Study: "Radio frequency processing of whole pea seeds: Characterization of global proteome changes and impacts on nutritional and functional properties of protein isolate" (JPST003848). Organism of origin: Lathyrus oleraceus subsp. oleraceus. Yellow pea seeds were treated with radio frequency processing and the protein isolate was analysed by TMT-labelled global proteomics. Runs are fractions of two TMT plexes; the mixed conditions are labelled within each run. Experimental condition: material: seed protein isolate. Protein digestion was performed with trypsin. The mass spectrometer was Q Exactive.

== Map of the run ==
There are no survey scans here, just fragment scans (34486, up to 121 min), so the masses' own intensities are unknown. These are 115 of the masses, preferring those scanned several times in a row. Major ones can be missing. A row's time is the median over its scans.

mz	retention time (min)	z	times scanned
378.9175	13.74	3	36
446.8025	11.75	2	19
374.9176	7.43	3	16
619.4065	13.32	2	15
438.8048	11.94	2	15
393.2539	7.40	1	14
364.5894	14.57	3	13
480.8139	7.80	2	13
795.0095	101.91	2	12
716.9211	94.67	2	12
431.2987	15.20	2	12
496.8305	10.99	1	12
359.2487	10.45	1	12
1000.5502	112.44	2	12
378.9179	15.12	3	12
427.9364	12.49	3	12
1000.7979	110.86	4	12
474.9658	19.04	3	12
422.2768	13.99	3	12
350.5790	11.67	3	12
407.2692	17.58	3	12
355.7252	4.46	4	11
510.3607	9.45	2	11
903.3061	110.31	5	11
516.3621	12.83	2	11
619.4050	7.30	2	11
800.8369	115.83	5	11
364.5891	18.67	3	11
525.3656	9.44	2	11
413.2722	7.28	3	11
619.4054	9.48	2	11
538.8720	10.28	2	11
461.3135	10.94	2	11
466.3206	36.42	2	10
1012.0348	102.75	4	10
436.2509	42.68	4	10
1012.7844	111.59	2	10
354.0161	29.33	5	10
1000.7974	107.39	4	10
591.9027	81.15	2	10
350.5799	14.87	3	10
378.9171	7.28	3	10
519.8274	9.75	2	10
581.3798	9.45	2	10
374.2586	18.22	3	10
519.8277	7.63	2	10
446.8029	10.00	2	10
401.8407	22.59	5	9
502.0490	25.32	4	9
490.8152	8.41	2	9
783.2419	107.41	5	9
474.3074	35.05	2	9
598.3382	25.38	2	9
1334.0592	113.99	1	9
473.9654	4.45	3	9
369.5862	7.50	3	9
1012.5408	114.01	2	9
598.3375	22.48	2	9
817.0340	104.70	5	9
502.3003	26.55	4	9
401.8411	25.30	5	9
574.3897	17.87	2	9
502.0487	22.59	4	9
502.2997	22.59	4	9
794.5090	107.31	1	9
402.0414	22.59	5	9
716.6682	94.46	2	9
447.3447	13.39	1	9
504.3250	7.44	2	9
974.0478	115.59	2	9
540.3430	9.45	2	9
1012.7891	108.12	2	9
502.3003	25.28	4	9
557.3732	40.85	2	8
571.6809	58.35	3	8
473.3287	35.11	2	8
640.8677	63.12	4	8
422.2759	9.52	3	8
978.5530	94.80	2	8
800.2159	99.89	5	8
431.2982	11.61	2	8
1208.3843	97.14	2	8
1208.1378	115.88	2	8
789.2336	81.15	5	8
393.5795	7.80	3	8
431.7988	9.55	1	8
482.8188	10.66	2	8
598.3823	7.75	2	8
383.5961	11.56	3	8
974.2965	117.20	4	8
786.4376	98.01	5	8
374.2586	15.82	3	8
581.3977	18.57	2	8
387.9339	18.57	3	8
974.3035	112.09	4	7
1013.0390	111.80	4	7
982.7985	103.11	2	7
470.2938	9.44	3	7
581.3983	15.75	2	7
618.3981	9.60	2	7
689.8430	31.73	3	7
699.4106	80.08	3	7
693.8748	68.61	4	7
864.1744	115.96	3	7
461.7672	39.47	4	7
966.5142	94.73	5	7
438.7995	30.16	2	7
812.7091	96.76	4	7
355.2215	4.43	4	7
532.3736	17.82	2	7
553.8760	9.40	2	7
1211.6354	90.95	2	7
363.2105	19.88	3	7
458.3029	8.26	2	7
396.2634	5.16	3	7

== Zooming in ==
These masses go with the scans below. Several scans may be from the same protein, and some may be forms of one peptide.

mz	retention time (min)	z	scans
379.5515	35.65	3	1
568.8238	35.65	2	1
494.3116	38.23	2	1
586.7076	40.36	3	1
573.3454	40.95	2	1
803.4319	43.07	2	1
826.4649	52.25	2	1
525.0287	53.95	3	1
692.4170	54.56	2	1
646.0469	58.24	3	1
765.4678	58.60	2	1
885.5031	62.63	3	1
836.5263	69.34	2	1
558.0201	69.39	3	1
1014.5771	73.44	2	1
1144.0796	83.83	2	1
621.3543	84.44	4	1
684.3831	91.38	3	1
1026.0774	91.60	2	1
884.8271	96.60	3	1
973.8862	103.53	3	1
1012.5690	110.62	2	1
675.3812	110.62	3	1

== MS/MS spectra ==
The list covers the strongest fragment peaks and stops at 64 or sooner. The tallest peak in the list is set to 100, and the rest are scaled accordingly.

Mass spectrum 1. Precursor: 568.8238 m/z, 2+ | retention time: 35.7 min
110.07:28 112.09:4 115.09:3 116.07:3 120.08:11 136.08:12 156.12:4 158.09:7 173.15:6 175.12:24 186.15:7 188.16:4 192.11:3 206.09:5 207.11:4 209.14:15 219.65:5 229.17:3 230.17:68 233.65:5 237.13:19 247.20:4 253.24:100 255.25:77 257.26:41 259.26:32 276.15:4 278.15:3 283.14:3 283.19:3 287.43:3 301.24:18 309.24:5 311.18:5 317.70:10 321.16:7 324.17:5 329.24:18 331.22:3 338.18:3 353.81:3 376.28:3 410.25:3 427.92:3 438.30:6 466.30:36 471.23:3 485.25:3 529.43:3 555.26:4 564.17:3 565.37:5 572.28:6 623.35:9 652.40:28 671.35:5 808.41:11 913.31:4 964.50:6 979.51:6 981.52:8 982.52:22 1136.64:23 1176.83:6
Call: [TMT6plex]-VHVSFYR
Reliability: 99%
From: 40S ribosomal protein S9-2 (KIW84_041682, A0A9D4XAX4)
Matched peaks:
y1: 175.12
y2: 338.18
y3: 485.25
y4: 572.28
y5: 671.35
y6: 808.41
b1: 329.24
b2: 466.30
b3: 565.37
b4: 652.40
y1-NH3: 158.09
y2-NH3: 321.16
y4-NH3: 555.26
b4-H2O++: 317.70
a1: 301.24
a2: 438.30
prec: 1136.64
int. HVS: 324.17
int. HVSF: 471.23
H immonium: 110.07
R-NH3 immonium: 112.09
F immonium: 120.08
Y immonium: 136.08
cleaved tag: 230.17

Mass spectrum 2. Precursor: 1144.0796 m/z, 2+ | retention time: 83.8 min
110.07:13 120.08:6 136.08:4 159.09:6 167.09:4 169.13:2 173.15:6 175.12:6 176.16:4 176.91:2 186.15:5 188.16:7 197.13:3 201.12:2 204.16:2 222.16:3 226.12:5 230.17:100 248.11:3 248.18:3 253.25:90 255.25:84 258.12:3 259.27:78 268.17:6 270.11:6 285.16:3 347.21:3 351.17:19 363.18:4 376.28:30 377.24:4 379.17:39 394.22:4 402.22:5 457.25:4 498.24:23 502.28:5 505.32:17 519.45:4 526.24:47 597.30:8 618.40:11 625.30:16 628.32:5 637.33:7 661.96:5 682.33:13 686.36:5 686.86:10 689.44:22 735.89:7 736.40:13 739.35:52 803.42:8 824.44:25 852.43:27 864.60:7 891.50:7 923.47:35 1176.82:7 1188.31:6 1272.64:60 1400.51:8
Call: [+229.1629]-C[+45.9877]FVGGLAWATDSDALEK[+229.1629]
Reliability: 90%
From: RRM domain-containing protein (KIW84_074274, A0A9D5A092)
Matched peaks:
y1: 376.28
y2: 505.32
y3: 618.40
y4: 689.44
y6: 891.50
y13++: 803.42
b1: 379.17
b2: 526.24
b3: 625.30
b4: 682.33
b5: 739.35
b6: 852.43
b7: 923.47
a1: 351.17
a2: 498.24
a3: 597.30
a6: 824.44
F immonium: 120.08
W immonium: 159.09
cleaved tag: 230.17

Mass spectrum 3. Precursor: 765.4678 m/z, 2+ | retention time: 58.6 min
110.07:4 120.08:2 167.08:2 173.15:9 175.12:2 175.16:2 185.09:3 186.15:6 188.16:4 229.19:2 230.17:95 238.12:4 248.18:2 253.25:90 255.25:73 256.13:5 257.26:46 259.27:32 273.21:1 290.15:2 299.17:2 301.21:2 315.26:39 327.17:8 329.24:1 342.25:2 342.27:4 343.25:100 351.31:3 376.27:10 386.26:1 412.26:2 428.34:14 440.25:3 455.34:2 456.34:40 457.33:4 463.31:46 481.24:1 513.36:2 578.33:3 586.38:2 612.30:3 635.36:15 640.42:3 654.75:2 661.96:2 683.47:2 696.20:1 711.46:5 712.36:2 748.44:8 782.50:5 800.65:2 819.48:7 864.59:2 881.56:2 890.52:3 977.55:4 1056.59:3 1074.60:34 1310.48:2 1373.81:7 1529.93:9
Call: [TMT6plex]-LIPSAALGDSK[TMT6plex]
Reliability: 99%
From: a variant or close relative of 14-3-3-like protein (P46266)
Matched peaks:
y1: 376.27
y2: 463.31
y3: 578.33
y4: 635.36
y5: 748.44
y6: 819.48
y7: 890.52
y8: 977.55
y9: 1074.60
b1: 343.25
b2: 456.34
b4: 640.42
b5: 711.46
b6: 782.50
y9-H2O: 1056.59
a1: 315.26
a2: 428.34
a5: 683.47
prec: 1529.93
int. PS-H2O: 167.08
int. PS: 185.09
int. PSA-H2O: 238.12
int. PSA: 256.13
int. PSAA: 327.17
int. PSAAL: 440.25
cleaved tag: 230.17

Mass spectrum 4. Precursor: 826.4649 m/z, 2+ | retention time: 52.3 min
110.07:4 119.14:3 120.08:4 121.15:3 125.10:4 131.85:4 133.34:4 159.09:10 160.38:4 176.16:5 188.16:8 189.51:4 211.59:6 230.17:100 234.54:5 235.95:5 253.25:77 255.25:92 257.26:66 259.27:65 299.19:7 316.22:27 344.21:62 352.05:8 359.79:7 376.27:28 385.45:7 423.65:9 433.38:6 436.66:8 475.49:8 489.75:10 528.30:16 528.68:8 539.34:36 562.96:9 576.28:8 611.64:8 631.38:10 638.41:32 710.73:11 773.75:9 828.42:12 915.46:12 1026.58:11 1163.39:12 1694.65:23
Call: [TMT6plex]-NPSWNSVVYK[TMT6plex]
Reliability: 95%
From: N-acetyltransferase domain-containing protein (KIW84_052607, A0A9D5AHN8)
Matched peaks:
y1: 376.27
y2: 539.34
y3: 638.41
b1: 344.21
b3: 528.30
b5: 828.42
a1: 316.22
W immonium: 159.09
cleaved tag: 230.17

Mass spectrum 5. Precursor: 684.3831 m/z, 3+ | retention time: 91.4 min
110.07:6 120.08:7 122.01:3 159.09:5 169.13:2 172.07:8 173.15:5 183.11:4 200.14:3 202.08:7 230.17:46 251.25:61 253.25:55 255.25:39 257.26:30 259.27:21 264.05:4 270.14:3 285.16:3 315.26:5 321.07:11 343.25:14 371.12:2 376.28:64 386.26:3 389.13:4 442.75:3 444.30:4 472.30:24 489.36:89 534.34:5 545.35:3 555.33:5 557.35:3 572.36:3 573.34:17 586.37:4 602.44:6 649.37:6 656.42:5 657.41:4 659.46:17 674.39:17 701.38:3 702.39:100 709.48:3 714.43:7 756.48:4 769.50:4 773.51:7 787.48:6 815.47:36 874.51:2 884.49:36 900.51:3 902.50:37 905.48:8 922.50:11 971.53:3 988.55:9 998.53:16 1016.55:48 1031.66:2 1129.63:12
Call: [+229.1629]-IETELSNIC[+45.9877]NGILK[+229.1629]
Reliability: 90%
From: a variant or close relative of 14-3-3-like protein (P46266)
Matched peaks:
y1: 376.28
y2: 489.36
y3: 602.44
y4: 659.46
y5: 773.51
y6: 922.50
b1: 343.25
b2: 472.30
b3: 573.34
b4: 702.39
b5: 815.47
b6: 902.50
b7: 1016.55
b8: 1129.63
y5-NH3: 756.48
y6-NH3: 905.48
b3-H2O: 555.33
b6-H2O: 884.49
b7-H2O: 998.53
a1: 315.26
a2: 444.30
a3: 545.35
a4: 674.39
a5: 787.48
a6: 874.51
a7: 988.55
int. NG: 172.07
int. SN: 202.08
int. C[+45.9877]N: 264.05
int. NGI: 285.16
int. C[+45.9877]NG: 321.07
cleaved tag: 230.17

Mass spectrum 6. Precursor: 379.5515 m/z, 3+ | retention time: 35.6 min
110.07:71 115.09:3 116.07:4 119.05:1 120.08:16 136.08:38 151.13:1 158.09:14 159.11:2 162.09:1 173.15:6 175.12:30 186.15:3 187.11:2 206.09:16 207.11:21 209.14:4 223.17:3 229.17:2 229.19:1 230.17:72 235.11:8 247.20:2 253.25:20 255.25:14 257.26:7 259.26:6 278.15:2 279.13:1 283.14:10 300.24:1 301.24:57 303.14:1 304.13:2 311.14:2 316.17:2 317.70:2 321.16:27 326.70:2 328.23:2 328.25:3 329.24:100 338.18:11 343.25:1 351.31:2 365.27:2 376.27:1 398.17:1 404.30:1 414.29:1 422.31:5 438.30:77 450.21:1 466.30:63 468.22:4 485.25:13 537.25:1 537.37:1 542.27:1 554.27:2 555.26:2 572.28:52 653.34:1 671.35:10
Same neutral mass as scan 1, in a different charge state and at about the same time. Shared peaks include that scan's b1, b2, y1, y2, y3, y4 and y5.
Call: [TMT6plex]-VHVSFYR
Reliability: 99%
From: 40S ribosomal protein S9-2 (KIW84_041682, A0A9D4XAX4)
Matched peaks:
y1: 175.12
y2: 338.18
y3: 485.25
y4: 572.28
y5: 671.35
b1: 329.24
b2: 466.30
b4++: 326.70
y1-NH3: 158.09
y2-NH3: 321.16
y3-NH3: 468.22
y4-H2O: 554.27
y4-NH3: 555.26
y5-H2O: 653.34
b4-H2O++: 317.70
a1: 301.24
a2: 438.30
a3: 537.37
int. VS-CO: 159.11
int. VS: 187.11
int. SF-CO: 207.11
int. SF: 235.11
int. FY-CO: 283.14
int. FY: 311.14
int. SFY: 398.17
H immonium: 110.07
F immonium: 120.08
Y immonium: 136.08
cleaved tag: 230.17

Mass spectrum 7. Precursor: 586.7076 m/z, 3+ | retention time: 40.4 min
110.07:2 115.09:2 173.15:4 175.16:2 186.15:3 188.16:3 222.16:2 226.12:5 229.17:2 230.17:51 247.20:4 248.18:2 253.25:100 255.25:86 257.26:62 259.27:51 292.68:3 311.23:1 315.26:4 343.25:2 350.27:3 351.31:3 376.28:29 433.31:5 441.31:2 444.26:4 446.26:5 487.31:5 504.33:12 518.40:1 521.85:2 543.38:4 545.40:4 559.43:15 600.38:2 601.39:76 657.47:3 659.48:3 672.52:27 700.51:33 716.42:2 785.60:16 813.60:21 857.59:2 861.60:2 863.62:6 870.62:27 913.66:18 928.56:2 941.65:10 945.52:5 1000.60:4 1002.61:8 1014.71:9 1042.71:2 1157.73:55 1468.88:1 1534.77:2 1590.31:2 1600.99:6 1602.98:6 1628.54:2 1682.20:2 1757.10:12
Call: [TMT6plex]-K[TMT6plex]LIGATDPQK[TMT6plex]
Reliability: 95%
From: Nucleoside diphosphate kinase (ndpk, Q9SP13)
Matched peaks:
y1: 376.28
y2: 504.33
y3: 601.39
y4: 716.42
y7: 945.52
b2: 700.51
b3: 813.60
b4: 870.62
b5: 941.65
b6: 1042.71
b6++: 521.85
b7: 1157.73
y2-NH3: 487.31
y3-NH3++: 292.68
a1: 559.43
a2: 672.52
a3: 785.60
a5: 913.66
a6: 1014.71
cleaved tag: 230.17

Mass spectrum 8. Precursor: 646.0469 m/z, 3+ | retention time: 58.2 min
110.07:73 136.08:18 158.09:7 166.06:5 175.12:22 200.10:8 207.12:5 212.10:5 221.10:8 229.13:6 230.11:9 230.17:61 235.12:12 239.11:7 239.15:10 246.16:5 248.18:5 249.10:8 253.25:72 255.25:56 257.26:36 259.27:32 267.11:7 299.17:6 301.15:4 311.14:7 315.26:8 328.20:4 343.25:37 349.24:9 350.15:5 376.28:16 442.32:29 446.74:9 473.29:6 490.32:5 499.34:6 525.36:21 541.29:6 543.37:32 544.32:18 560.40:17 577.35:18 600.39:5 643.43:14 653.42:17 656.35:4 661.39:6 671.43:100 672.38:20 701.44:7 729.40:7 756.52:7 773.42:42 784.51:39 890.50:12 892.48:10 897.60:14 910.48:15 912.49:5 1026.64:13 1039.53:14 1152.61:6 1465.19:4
Call: [TMT6plex]-LVTQILEHTQAQVAR
Reliability: 99%
From: a variant or close relative of Eukaryotic translation initiation factor 3 subunit E (KIW84_056879, A0A9D4X241)
Matched peaks:
y1: 175.12
y2: 246.16
y4: 473.29
y5: 544.32
y6: 672.38
y7: 773.42
y8: 910.48
y9: 1039.53
y10: 1152.61
b1: 343.25
b2: 442.32
b3: 543.37
b4: 671.43
b5: 784.51
b6: 897.60
b7: 1026.64
y1-NH3: 158.09
y2-NH3: 229.13
y3-NH3: 328.20
y8-H2O: 892.48
y8-H2O++: 446.74
b3-H2O: 525.36
b4-H2O: 653.42
a1: 315.26
a4: 643.43
a5: 756.52
int. QA: 200.10
int. TQ-H2O: 212.10
int. HT-H2O: 221.10
int. TQ: 230.11
int. HT: 239.11
int. EH-H2O: 249.10
int. EH: 267.11
int. AQV: 299.17
int. TQA: 301.15
H immonium: 110.07
cleaved tag: 230.17

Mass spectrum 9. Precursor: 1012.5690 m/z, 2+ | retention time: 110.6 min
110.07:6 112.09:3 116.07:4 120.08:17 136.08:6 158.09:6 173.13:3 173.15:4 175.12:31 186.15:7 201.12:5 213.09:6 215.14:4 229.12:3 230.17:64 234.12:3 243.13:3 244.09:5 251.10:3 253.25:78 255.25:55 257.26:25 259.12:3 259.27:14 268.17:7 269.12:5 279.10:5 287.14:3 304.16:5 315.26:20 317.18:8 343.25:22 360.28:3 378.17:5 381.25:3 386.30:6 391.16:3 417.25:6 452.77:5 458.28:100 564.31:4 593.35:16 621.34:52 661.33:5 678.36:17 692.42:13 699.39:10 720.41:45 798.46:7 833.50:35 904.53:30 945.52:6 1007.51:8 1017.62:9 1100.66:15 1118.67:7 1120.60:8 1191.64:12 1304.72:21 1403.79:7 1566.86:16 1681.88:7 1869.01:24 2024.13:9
Call: [TMT6plex]-LDYVLALTVENFLER
Reliability: 99%
From: 40S ribosomal protein S9-2 (KIW84_041682, A0A9D4XAX4)
Matched peaks:
y1: 175.12
y2: 304.16
y3: 417.25
y4: 564.31
y5: 678.36
y8: 1007.51
y9: 1120.60
y10: 1191.64
y11: 1304.72
y12: 1403.79
y13: 1566.86
y14: 1681.88
b1: 343.25
b2: 458.28
b3: 621.34
b4: 720.41
b5: 833.50
b6: 904.53
b7: 1017.62
b8: 1118.67
y1-NH3: 158.09
y2-NH3: 287.14
y5-NH3: 661.33
b8-H2O: 1100.66
a1: 315.26
a3: 593.35
a4: 692.42
prec: 2024.13
int. TV-CO: 173.13
int. TV: 201.12
int. LT: 215.14
int. VE: 229.12
int. LE: 243.13
int. EN: 244.09
int. DY-CO: 251.10
int. DY: 279.10
int. DYV: 378.17
int. ENF: 391.16
R-NH3 immonium: 112.09
F immonium: 120.08
Y immonium: 136.08
cleaved tag: 230.17

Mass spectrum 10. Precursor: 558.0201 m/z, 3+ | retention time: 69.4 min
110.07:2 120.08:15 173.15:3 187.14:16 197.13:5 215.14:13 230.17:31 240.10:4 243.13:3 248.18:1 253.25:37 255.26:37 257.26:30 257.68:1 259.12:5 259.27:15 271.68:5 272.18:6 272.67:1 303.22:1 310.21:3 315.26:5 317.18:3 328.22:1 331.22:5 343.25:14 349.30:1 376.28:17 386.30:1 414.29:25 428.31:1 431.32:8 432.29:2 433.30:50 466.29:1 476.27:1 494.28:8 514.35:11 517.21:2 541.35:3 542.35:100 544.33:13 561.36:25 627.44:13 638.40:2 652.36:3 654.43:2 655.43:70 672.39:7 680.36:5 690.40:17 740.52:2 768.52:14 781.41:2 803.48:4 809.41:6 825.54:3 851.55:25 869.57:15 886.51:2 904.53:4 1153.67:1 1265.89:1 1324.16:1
Call: [TMT6plex]-LAQLITLEQGK[TMT6plex]
Reliability: 90%
Matched peaks:
y1: 376.28
y2: 433.30
y3: 561.36
y4: 690.40
y5: 803.48
y6: 904.53
b1: 343.25
b2: 414.29
b3: 542.35
b4: 655.43
b5: 768.52
b6: 869.57
y3-NH3: 544.33
y3-NH3++: 272.67
y4-H2O: 672.39
b4-NH3: 638.40
b6-H2O: 851.55
a1: 315.26
a2: 386.30
a3: 514.35
a4: 627.44
a5: 740.52
int. IT-CO: 187.14
int. IT-H2O: 197.13
int. IT: 215.14
int. LE: 243.13
int. LIT-H2O: 310.21
int. LIT: 328.22
cleaved tag: 230.17

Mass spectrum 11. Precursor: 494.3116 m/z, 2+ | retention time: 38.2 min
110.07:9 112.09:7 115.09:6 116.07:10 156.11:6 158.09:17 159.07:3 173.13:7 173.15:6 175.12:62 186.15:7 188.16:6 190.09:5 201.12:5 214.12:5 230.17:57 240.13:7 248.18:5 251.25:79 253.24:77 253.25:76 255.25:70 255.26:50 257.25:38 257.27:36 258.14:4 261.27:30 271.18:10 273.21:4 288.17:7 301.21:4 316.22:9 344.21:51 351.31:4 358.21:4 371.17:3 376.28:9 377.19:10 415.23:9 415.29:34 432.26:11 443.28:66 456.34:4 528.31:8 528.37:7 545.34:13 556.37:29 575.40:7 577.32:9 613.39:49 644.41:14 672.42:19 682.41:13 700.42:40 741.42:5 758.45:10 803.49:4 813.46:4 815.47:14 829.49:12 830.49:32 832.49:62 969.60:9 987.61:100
Call: [TMT6plex]-NVIGSLR
Reliability: 99%
From: a variant or close relative of 14-3-3-like protein (P46266)
Matched peaks:
y1: 175.12
y4: 432.26
y5: 545.34
y6: 644.41
b1: 344.21
b2: 443.28
b3: 556.37
b4: 613.39
b5: 700.42
y1-NH3: 158.09
y2-NH3: 271.18
y3-NH3: 358.21
y4-NH3: 415.23
y5-NH3: 528.31
b5-H2O: 682.41
a1: 316.22
a2: 415.29
a3: 528.37
a5: 672.42
prec: 987.61
int. IGS-H2O: 240.13
int. IGS: 258.14
R-NH3 immonium: 112.09
cleaved tag: 230.17

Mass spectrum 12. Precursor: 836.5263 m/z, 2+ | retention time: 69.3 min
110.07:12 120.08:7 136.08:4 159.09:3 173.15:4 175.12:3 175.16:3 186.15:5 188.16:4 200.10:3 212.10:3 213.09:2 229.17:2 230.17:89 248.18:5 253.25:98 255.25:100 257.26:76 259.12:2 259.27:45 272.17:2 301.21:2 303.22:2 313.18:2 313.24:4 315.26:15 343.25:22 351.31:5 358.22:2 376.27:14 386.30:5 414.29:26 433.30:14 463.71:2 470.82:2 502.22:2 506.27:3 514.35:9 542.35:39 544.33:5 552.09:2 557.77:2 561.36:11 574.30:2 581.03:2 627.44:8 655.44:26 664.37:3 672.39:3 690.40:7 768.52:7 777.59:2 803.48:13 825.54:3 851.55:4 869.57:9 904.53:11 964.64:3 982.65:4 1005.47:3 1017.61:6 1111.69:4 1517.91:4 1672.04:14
Same neutral mass as scan 10, at another charge and at about the same time. Recurring here: scan 10's b5, b6, y1, y2, y3, y4, y5 and y6.
Call: [TMT6plex]-LAQLITLEQGK[TMT6plex]
Reliability: 90%
Matched peaks:
y1: 376.27
y2: 433.30
y3: 561.36
y4: 690.40
y5: 803.48
y6: 904.53
y7: 1017.61
b1: 343.25
b2: 414.29
b3: 542.35
b4: 655.44
b5: 768.52
b6: 869.57
b7: 982.65
b8: 1111.69
y3-NH3: 544.33
y4-H2O: 672.39
b6-H2O: 851.55
b7-H2O: 964.64
a1: 315.26
a2: 386.30
a3: 514.35
a4: 627.44
prec: 1672.04
int. AQL: 313.18
cleaved tag: 230.17

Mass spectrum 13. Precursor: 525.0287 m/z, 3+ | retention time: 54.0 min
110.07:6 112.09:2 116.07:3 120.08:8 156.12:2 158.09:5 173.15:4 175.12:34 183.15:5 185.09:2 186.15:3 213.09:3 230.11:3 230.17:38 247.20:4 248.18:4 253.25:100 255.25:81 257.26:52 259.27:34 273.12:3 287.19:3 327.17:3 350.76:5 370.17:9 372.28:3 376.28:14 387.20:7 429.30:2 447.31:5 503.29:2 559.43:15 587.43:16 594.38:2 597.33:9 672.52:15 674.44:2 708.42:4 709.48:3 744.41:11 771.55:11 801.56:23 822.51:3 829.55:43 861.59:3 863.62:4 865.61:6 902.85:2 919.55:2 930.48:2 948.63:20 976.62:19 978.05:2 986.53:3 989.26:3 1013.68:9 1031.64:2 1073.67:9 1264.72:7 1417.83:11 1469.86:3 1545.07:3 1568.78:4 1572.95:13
Call: [TMT6plex]-K[TMT6plex]LALELAK[TMT6plex]
Reliability: 90%
From: Protein DJ-1 B (KIW84_056706, A0A9D4X3Y5)
Matched peaks:
y1: 376.28
y2: 447.31
b1: 587.43
b2++: 350.76
b3: 771.55
b5: 1013.68
y2-H2O: 429.30
a1: 559.43
a2: 672.52
cleaved tag: 230.17
Likely interfering peptide: [TMT6plex]-K[TMT6plex]IEFPLPDR (3+, m/z 524.99): y1 175.12, y3 387.20, y5 597.33, y6 744.41, b3 829.55, b4 976.62, y8 986.53, b5 1073.67

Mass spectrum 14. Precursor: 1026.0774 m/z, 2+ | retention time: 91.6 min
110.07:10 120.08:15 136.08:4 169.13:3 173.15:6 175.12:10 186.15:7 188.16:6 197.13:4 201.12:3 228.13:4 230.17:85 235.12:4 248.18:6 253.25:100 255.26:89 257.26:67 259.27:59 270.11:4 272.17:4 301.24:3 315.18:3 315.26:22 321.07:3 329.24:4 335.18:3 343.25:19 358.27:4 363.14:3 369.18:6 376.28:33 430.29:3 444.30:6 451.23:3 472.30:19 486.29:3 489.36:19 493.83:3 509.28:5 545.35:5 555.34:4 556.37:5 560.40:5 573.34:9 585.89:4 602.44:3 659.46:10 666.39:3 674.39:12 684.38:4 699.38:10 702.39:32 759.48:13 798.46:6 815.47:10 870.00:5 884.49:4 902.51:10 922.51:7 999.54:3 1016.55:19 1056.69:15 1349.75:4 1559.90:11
Same neutral mass as scan 5, at another charge and at about the same time. Shared peaks include that scan's b5, b6, b7, y1, y2, y3, y4 and y6.
Call: [+229.1629]-IETELSNIC[+45.9877]NGILK[+229.1629]
Reliability: 90%
From: a variant or close relative of 14-3-3-like protein (P46266)
Matched peaks:
y1: 376.28
y2: 489.36
y3: 602.44
y4: 659.46
y6: 922.51
y10: 1349.75
b1: 343.25
b2: 472.30
b3: 573.34
b4: 702.39
b5: 815.47
b6: 902.51
b7: 1016.55
y1-H2O: 358.27
b3-H2O: 555.34
b4-H2O: 684.38
b6-H2O: 884.49
a1: 315.26
a2: 444.30
a3: 545.35
a4: 674.39
int. C[+45.9877]NG: 321.07
cleaved tag: 230.17

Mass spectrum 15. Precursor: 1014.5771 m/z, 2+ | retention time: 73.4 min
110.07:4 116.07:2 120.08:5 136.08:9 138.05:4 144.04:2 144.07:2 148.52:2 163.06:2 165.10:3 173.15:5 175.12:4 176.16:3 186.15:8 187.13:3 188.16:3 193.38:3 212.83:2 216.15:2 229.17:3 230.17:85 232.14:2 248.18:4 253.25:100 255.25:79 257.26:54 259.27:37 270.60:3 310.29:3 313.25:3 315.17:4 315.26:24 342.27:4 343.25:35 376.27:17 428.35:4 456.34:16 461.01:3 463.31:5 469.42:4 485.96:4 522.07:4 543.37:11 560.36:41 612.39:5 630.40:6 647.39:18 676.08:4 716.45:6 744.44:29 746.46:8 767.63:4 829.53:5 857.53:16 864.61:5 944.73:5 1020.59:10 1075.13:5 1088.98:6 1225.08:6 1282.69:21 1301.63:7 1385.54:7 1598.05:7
Call: [TMT6plex]-ILSSNLYFDVSPSK[TMT6plex]
Reliability: 99%
From: histone deacetylase (KIW84_060565, A0A9D4W001)
Matched peaks:
y1: 376.27
y2: 463.31
y3: 560.36
y4: 647.39
y5: 746.46
b1: 343.25
b2: 456.34
b3: 543.37
b4: 630.40
b5: 744.44
b6: 857.53
b7: 1020.59
b9: 1282.69
b4-H2O: 612.39
a1: 315.26
a2: 428.35
a5: 716.45
a6: 829.53
int. SNL: 315.17
F immonium: 120.08
Y immonium: 136.08
cleaved tag: 230.17

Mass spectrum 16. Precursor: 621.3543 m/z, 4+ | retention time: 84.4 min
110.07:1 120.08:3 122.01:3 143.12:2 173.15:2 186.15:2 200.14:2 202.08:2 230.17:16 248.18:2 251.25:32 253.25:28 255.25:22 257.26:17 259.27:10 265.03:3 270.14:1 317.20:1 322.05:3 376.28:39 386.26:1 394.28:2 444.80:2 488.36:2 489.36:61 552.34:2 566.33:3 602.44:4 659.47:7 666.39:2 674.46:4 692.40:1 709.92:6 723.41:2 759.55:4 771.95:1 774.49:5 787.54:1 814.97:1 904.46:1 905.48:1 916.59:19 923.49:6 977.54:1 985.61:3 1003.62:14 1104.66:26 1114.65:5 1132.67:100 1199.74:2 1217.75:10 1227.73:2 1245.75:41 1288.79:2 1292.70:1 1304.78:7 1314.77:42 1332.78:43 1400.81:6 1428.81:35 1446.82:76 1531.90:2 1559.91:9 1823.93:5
Call: [+229.1629]-SK[+229.1629]IESELSNIC[+45.9877]DGILK[+229.1629]
Reliability: 90%
From: 14-3-3-like protein (P46266)
Matched peaks:
y1: 376.28
y2: 489.36
y3: 602.44
y4: 659.47
y5: 774.49
y6: 923.49
b1: 317.20
b2: 674.46
b3: 787.54
b3++: 394.28
b4: 916.59
b5: 1003.62
b6: 1132.67
b7: 1245.75
b8: 1332.78
b9: 1446.82
b10: 1559.91
b12: 1823.93
y6-H2O: 905.48
b5-H2O: 985.61
b6-H2O: 1114.65
b7-H2O: 1227.73
b8-H2O: 1314.77
b9-H2O: 1428.81
b10-NH3++: 771.95
a3: 759.55
a6: 1104.66
a7: 1217.75
a8: 1304.78
int. SN: 202.08
int. C[+45.9877]D: 265.03
int. C[+45.9877]DG: 322.05
cleaved tag: 230.17

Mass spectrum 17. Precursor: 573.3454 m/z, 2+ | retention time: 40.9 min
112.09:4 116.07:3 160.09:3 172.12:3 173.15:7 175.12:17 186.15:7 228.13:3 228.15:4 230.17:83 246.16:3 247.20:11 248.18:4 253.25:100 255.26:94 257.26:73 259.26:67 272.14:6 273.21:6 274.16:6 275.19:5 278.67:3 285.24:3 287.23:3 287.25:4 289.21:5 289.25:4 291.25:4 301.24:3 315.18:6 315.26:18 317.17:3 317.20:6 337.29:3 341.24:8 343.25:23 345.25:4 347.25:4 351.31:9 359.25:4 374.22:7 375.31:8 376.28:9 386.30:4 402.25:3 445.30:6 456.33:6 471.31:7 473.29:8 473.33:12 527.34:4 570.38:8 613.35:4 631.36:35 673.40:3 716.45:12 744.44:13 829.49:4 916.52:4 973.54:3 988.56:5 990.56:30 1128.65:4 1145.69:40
Call: [TMT6plex]-TALSAALGGR
Reliability: 90%
From: 1-phosphatidylinositol 4-kinase (KIW84_050239, A0A9D4WL42)
Matched peaks:
y1: 175.12
y4: 402.25
y5: 473.29
y7: 631.36
b5: 673.40
b6: 744.44
y3-NH3: 272.14
y7-H2O: 613.35
a6: 716.45
prec: 1145.69
R-NH3 immonium: 112.09
cleaved tag: 230.17

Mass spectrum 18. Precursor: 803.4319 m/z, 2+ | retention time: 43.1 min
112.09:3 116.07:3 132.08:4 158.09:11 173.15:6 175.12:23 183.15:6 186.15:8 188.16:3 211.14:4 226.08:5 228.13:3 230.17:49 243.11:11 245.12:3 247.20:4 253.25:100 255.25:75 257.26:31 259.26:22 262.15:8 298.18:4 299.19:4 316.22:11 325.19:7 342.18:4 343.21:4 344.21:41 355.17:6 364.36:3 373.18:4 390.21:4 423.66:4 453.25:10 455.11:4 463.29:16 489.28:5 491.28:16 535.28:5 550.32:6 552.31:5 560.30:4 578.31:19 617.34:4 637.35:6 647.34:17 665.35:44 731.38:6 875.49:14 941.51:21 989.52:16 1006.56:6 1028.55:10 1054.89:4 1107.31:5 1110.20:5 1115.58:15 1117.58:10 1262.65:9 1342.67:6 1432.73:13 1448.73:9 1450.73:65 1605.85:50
Call: [TMT6plex]-NFSSPINQVQSR
Reliability: 99%
From: Eukaryotic translation initiation factor 3 subunit E (KIW84_056879, A0A9D4X241)
Matched peaks:
y1: 175.12
y2: 262.15
y3: 390.21
y4: 489.28
y5: 617.34
y6: 731.38
y8: 941.51
y9: 1028.55
y10: 1115.58
y11: 1262.65
b1: 344.21
b2: 491.28
b3: 578.31
b4: 665.35
b6: 875.49
b7: 989.52
b8: 1117.58
y1-NH3: 158.09
y2-NH3: 245.12
y3-NH3: 373.18
b3-H2O: 560.30
b4-H2O: 647.34
a1: 316.22
a2: 463.29
a3: 550.32
a4: 637.35
prec: 1605.85
int. SPI: 298.18
int. PIN: 325.19
int. NQV: 342.18
int. PINQ: 453.25
int. PINQV: 552.31
R-NH3 immonium: 112.09
cleaved tag: 230.17

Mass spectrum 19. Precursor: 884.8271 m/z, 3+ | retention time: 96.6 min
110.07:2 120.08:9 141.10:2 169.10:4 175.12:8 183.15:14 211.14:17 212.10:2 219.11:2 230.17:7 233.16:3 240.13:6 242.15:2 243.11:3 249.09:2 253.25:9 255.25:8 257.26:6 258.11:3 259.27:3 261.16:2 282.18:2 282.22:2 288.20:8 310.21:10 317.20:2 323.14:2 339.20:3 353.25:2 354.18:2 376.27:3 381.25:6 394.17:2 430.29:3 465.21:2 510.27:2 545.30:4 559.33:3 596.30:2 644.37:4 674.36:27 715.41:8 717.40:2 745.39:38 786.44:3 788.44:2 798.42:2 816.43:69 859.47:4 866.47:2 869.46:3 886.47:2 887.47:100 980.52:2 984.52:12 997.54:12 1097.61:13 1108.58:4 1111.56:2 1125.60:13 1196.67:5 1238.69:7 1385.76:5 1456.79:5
Call: [TMT6plex]-SLEDAAAPLVAFLQNPAAVQELR
Reliability: 99%
From: a variant or close relative of Eukaryotic translation initiation factor 3 subunit E (KIW84_056879, A0A9D4X241)
Matched peaks:
y1: 175.12
y2: 288.20
y4: 545.30
y5: 644.37
y6: 715.41
y7: 786.44
y9: 997.54
y10: 1125.60
y11: 1238.69
y12: 1385.76
y13: 1456.79
b1: 317.20
b2: 430.29
b3: 559.33
b4: 674.36
b5: 745.39
b6: 816.43
b7: 887.47
b8: 984.52
b9: 1097.61
b10: 1196.67
y8-NH3: 866.47
y9-NH3: 980.52
y10-NH3: 1108.58
b6-H2O: 798.42
b7-H2O: 869.46
a5: 717.40
a6: 788.44
a7: 859.47
int. AP-CO: 141.10
int. AP: 169.10
int. PL-CO: 183.15
int. PL: 211.14
int. NP: 212.10
int. AF: 219.11
int. FL-CO: 233.16
int. AAP: 240.13
int. LQ: 242.15
int. QN: 243.11
int. QE: 258.11
int. FL: 261.16
int. APL: 282.18
int. PLV: 310.21
int. PAAV: 339.20
int. NPAA: 354.18
int. APLV: 381.25
int. PAAVQE: 596.30
F immonium: 120.08
cleaved tag: 230.17

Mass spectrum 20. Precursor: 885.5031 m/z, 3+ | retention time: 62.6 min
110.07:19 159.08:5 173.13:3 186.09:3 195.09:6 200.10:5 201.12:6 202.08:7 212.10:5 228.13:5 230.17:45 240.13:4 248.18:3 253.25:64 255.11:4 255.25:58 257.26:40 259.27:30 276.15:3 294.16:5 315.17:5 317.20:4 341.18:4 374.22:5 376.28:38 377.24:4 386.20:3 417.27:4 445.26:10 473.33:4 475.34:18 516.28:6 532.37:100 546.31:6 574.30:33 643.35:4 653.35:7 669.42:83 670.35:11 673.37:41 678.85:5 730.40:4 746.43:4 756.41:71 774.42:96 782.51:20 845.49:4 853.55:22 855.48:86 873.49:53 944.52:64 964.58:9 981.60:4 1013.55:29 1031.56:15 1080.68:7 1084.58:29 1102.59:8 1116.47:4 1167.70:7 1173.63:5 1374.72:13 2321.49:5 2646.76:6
Call: [TMT6plex]-SGAEVTVASAANSLSVQALHGVK[TMT6plex]
Reliability: 99%
From: Protein DJ-1 B (KIW84_056706, A0A9D4X3Y5)
Matched peaks:
y1: 376.28
y2: 475.34
y3: 532.37
y4: 669.42
y5: 782.51
y6: 853.55
y7: 981.60
y8: 1080.68
y9: 1167.70
b1: 317.20
b2: 374.22
b3: 445.26
b4: 574.30
b5: 673.37
b6: 774.42
b7: 873.49
b8: 944.52
b9: 1031.56
b10: 1102.59
b11: 1173.63
b13: 1374.72
y7-NH3: 964.58
b6-H2O: 756.41
b7-H2O: 855.48
b9-H2O: 1013.55
b10-H2O: 1084.58
a3: 417.27
a4: 546.31
a7: 845.49
int. AS: 159.08
int. VT-CO: 173.13
int. AN: 186.09
int. HG: 195.09
int. QA: 200.10
int. VT: 201.12
int. NS: 202.08
int. VQ: 228.13
int. HGV: 294.16
int. NSL: 315.17
int. ANSL: 386.20
H immonium: 110.07
cleaved tag: 230.17

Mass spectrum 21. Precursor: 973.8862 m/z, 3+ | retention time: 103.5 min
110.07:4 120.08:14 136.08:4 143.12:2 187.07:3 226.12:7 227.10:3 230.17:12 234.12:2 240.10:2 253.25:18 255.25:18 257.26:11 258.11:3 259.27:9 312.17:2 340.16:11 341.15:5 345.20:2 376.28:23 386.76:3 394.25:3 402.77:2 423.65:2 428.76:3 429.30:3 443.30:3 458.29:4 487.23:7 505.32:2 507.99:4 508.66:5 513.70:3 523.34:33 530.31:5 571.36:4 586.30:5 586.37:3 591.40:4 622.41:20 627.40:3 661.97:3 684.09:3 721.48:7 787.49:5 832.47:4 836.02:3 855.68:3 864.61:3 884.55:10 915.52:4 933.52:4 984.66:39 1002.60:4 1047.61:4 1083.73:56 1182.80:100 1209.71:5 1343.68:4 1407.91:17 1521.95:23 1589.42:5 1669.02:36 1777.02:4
Call: [TMT6plex]-DIIFNTLPENPLNPETFLVFK[TMT6plex]
Reliability: 90%
From: alpha-glucosidase (KIW84_014541, A0A9D5GZC8)
Matched peaks:
y1: 376.28
y2: 523.34
y3: 622.41
y8: 1209.71
b1: 345.20
b2: 458.29
b3: 571.36
b5: 832.47
b6: 933.52
b6-H2O: 915.52
F immonium: 120.08
cleaved tag: 230.17
Likely interfering peptide: [TMT6plex]-K[TMT6plex]GQLVVVPQNFVVAEQAGEEEGLEYVVFK[TMT6plex] (4+, m/z 974.05): y4 721.48, y5 884.55, b5 984.66, b6 1083.73, b7 1182.80, b9 1407.91, b10 1521.95, b11 1669.02

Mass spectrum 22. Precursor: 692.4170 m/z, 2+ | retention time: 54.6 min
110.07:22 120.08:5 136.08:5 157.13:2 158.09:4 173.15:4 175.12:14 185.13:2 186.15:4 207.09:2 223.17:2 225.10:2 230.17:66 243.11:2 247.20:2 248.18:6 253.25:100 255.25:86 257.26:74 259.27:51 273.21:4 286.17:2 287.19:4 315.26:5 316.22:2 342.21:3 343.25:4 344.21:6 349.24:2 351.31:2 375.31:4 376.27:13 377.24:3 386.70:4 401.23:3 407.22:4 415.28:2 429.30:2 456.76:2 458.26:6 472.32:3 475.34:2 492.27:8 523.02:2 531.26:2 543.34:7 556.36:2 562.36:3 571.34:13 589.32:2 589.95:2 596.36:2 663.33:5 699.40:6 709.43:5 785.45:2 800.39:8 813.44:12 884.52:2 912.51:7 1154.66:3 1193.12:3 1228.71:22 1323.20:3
Call: [TMT6plex]-GNGIQNVLALR
Reliability: 90%
From: Methylenetetrahydrofolate reductase (KIW84_063214, A0A9D5A4J3)
Matched peaks:
y1: 175.12
y4: 472.32
b1: 287.19
b2: 401.23
b3: 458.26
b4: 571.34
b5: 699.40
b6: 813.44
b7: 912.51
y1-NH3: 158.09
y3-NH3: 342.21
a4: 543.34
a6: 785.45
a7: 884.52
cleaved tag: 230.17

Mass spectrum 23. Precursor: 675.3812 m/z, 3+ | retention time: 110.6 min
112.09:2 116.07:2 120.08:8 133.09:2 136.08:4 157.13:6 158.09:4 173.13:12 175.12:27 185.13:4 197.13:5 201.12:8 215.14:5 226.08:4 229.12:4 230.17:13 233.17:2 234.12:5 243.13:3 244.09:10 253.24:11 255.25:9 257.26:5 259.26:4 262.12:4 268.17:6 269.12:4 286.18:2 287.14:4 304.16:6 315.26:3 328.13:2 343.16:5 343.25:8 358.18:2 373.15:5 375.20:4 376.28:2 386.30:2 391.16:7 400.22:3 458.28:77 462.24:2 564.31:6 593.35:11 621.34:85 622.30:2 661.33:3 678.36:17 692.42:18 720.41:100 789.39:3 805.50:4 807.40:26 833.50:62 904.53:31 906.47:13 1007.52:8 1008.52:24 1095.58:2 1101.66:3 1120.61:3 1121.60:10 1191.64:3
The same neutral mass as scan 9, in a different charge state and at about the same time. The peaks in common include that scan's b6, y1, y2, y4, y5, y8, y9 and y10.
Call: [TMT6plex]-LDYVLALTVENFLER
Reliability: 99%
From: 40S ribosomal protein S9-2 (KIW84_041682, A0A9D4XAX4)
Matched peaks:
y1: 175.12
y2: 304.16
y4: 564.31
y5: 678.36
y6: 807.40
y7: 906.47
y8: 1007.52
y9: 1120.61
y10: 1191.64
b1: 343.25
b2: 458.28
b3: 621.34
b4: 720.41
b5: 833.50
b6: 904.53
y1-NH3: 158.09
y2-NH3: 287.14
y3-NH3: 400.22
y5-NH3: 661.33
y6-H2O: 789.39
a1: 315.26
a3: 593.35
a4: 692.42
a5: 805.50
int. LA-CO: 157.13
int. TV-CO: 173.13
int. LA: 185.13
int. LT-H2O: 197.13
int. TV: 201.12
int. LT: 215.14
int. EN-H2O: 226.08
int. VE: 229.12
int. NF-CO: 234.12
int. LE: 243.13
int. EN: 244.09
int. NF: 262.12
int. ALT-H2O: 268.17
int. ALT: 286.18
int. VEN: 343.16
int. ENF-H2O: 373.15
int. NFL: 375.20
int. ENF: 391.16
R-NH3 immonium: 112.09
F immonium: 120.08
Y immonium: 136.08
cleaved tag: 230.17

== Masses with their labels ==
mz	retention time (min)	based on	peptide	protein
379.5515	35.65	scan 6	[TMT6plex]-VHVSFYR	40S ribosomal protein S9-2 (A0A9D4XAX4)
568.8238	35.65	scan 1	[TMT6plex]-VHVSFYR	40S ribosomal protein S9-2 (A0A9D4XAX4)
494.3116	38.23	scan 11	[TMT6plex]-NVIGSLR	a variant or close relative of 14-3-3-like protein (P46266)
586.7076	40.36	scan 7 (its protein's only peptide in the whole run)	[TMT6plex]-K[TMT6plex]LIGATDPQK[TMT6plex]	ndpk (rests on one peptide)
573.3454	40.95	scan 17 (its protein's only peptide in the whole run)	[TMT6plex]-TALSAALGGR	1-phosphatidylinositol 4-kinase (A0A9D4WL42) (rests on one peptide)
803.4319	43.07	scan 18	[TMT6plex]-NFSSPINQVQSR	Eukaryotic translation initiation factor 3 subunit E (A0A9D4X241)
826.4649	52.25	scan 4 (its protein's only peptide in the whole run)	[TMT6plex]-NPSWNSVVYK[TMT6plex]	N-acetyltransferase domain-containing protein (A0A9D5AHN8) (rests on one peptide)
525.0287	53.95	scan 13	[TMT6plex]-K[TMT6plex]LALELAK[TMT6plex]	Protein DJ-1 B (A0A9D4X3Y5)
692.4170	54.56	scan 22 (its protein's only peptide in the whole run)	[TMT6plex]-GNGIQNVLALR	Methylenetetrahydrofolate reductase (A0A9D5A4J3) (rests on one peptide)
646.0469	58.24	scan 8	[TMT6plex]-LVTQILEHTQAQVAR	a variant or close relative of Eukaryotic translation initiation factor 3 subunit E (A0A9D4X241)
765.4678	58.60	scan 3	[TMT6plex]-LIPSAALGDSK[TMT6plex]	a variant or close relative of 14-3-3-like protein (P46266)
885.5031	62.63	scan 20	[TMT6plex]-SGAEVTVASAANSLSVQALHGVK[TMT6plex]	Protein DJ-1 B (A0A9D4X3Y5)
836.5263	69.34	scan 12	[TMT6plex]-LAQLITLEQGK[TMT6plex]	-
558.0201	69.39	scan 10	[TMT6plex]-LAQLITLEQGK[TMT6plex]	-
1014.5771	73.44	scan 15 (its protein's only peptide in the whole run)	[TMT6plex]-ILSSNLYFDVSPSK[TMT6plex]	histone deacetylase (A0A9D4W001) (rests on one peptide)
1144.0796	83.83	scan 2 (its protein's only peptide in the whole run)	[+229.1629]-C[+45.9877]FVGGLAWATDSDALEK[+229.1629]	RRM domain-containing protein (A0A9D5A092) (rests on one peptide)
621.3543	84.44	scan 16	[+229.1629]-SK[+229.1629]IESELSNIC[+45.9877]DGILK[+229.1629]	14-3-3-like protein (P46266)
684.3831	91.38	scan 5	[+229.1629]-IETELSNIC[+45.9877]NGILK[+229.1629]	a variant or close relative of 14-3-3-like protein (P46266)
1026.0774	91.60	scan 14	[+229.1629]-IETELSNIC[+45.9877]NGILK[+229.1629]	a variant or close relative of 14-3-3-like protein (P46266)
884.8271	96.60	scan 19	[TMT6plex]-SLEDAAAPLVAFLQNPAAVQELR	a variant or close relative of Eukaryotic translation initiation factor 3 subunit E (A0A9D4X241)
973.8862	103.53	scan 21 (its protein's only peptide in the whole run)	[TMT6plex]-DIIFNTLPENPLNPETFLVFK[TMT6plex]	alpha-glucosidase (A0A9D5GZC8) (rests on one peptide)
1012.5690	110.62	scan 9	[TMT6plex]-LDYVLALTVENFLER	40S ribosomal protein S9-2 (A0A9D4XAX4)
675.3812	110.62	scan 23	[TMT6plex]-LDYVLALTVENFLER	40S ribosomal protein S9-2 (A0A9D4XAX4)

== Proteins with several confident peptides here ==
- Scans 1, 6, 9 and 23: 2 peptides of 40S ribosomal protein S9-2 (KIW84_041682, A0A9D4XAX4). These scans cover residues 155-161 and 248-262 of its 350 residues.
- Scans 3, 5, 11, 14 and 16: 4 peptides of 14-3-3-like protein (P46266) or of its close relatives.
- Scans 8, 18 and 19: 3 peptides of Eukaryotic translation initiation factor 3 subunit E (KIW84_056879, A0A9D4X241) or of its close relatives.
- Scans 13 and 20: 2 peptides of Protein DJ-1 B (KIW84_056706, A0A9D4X3Y5). These scans cover residues 74-96 and 423-430 of its 437 residues.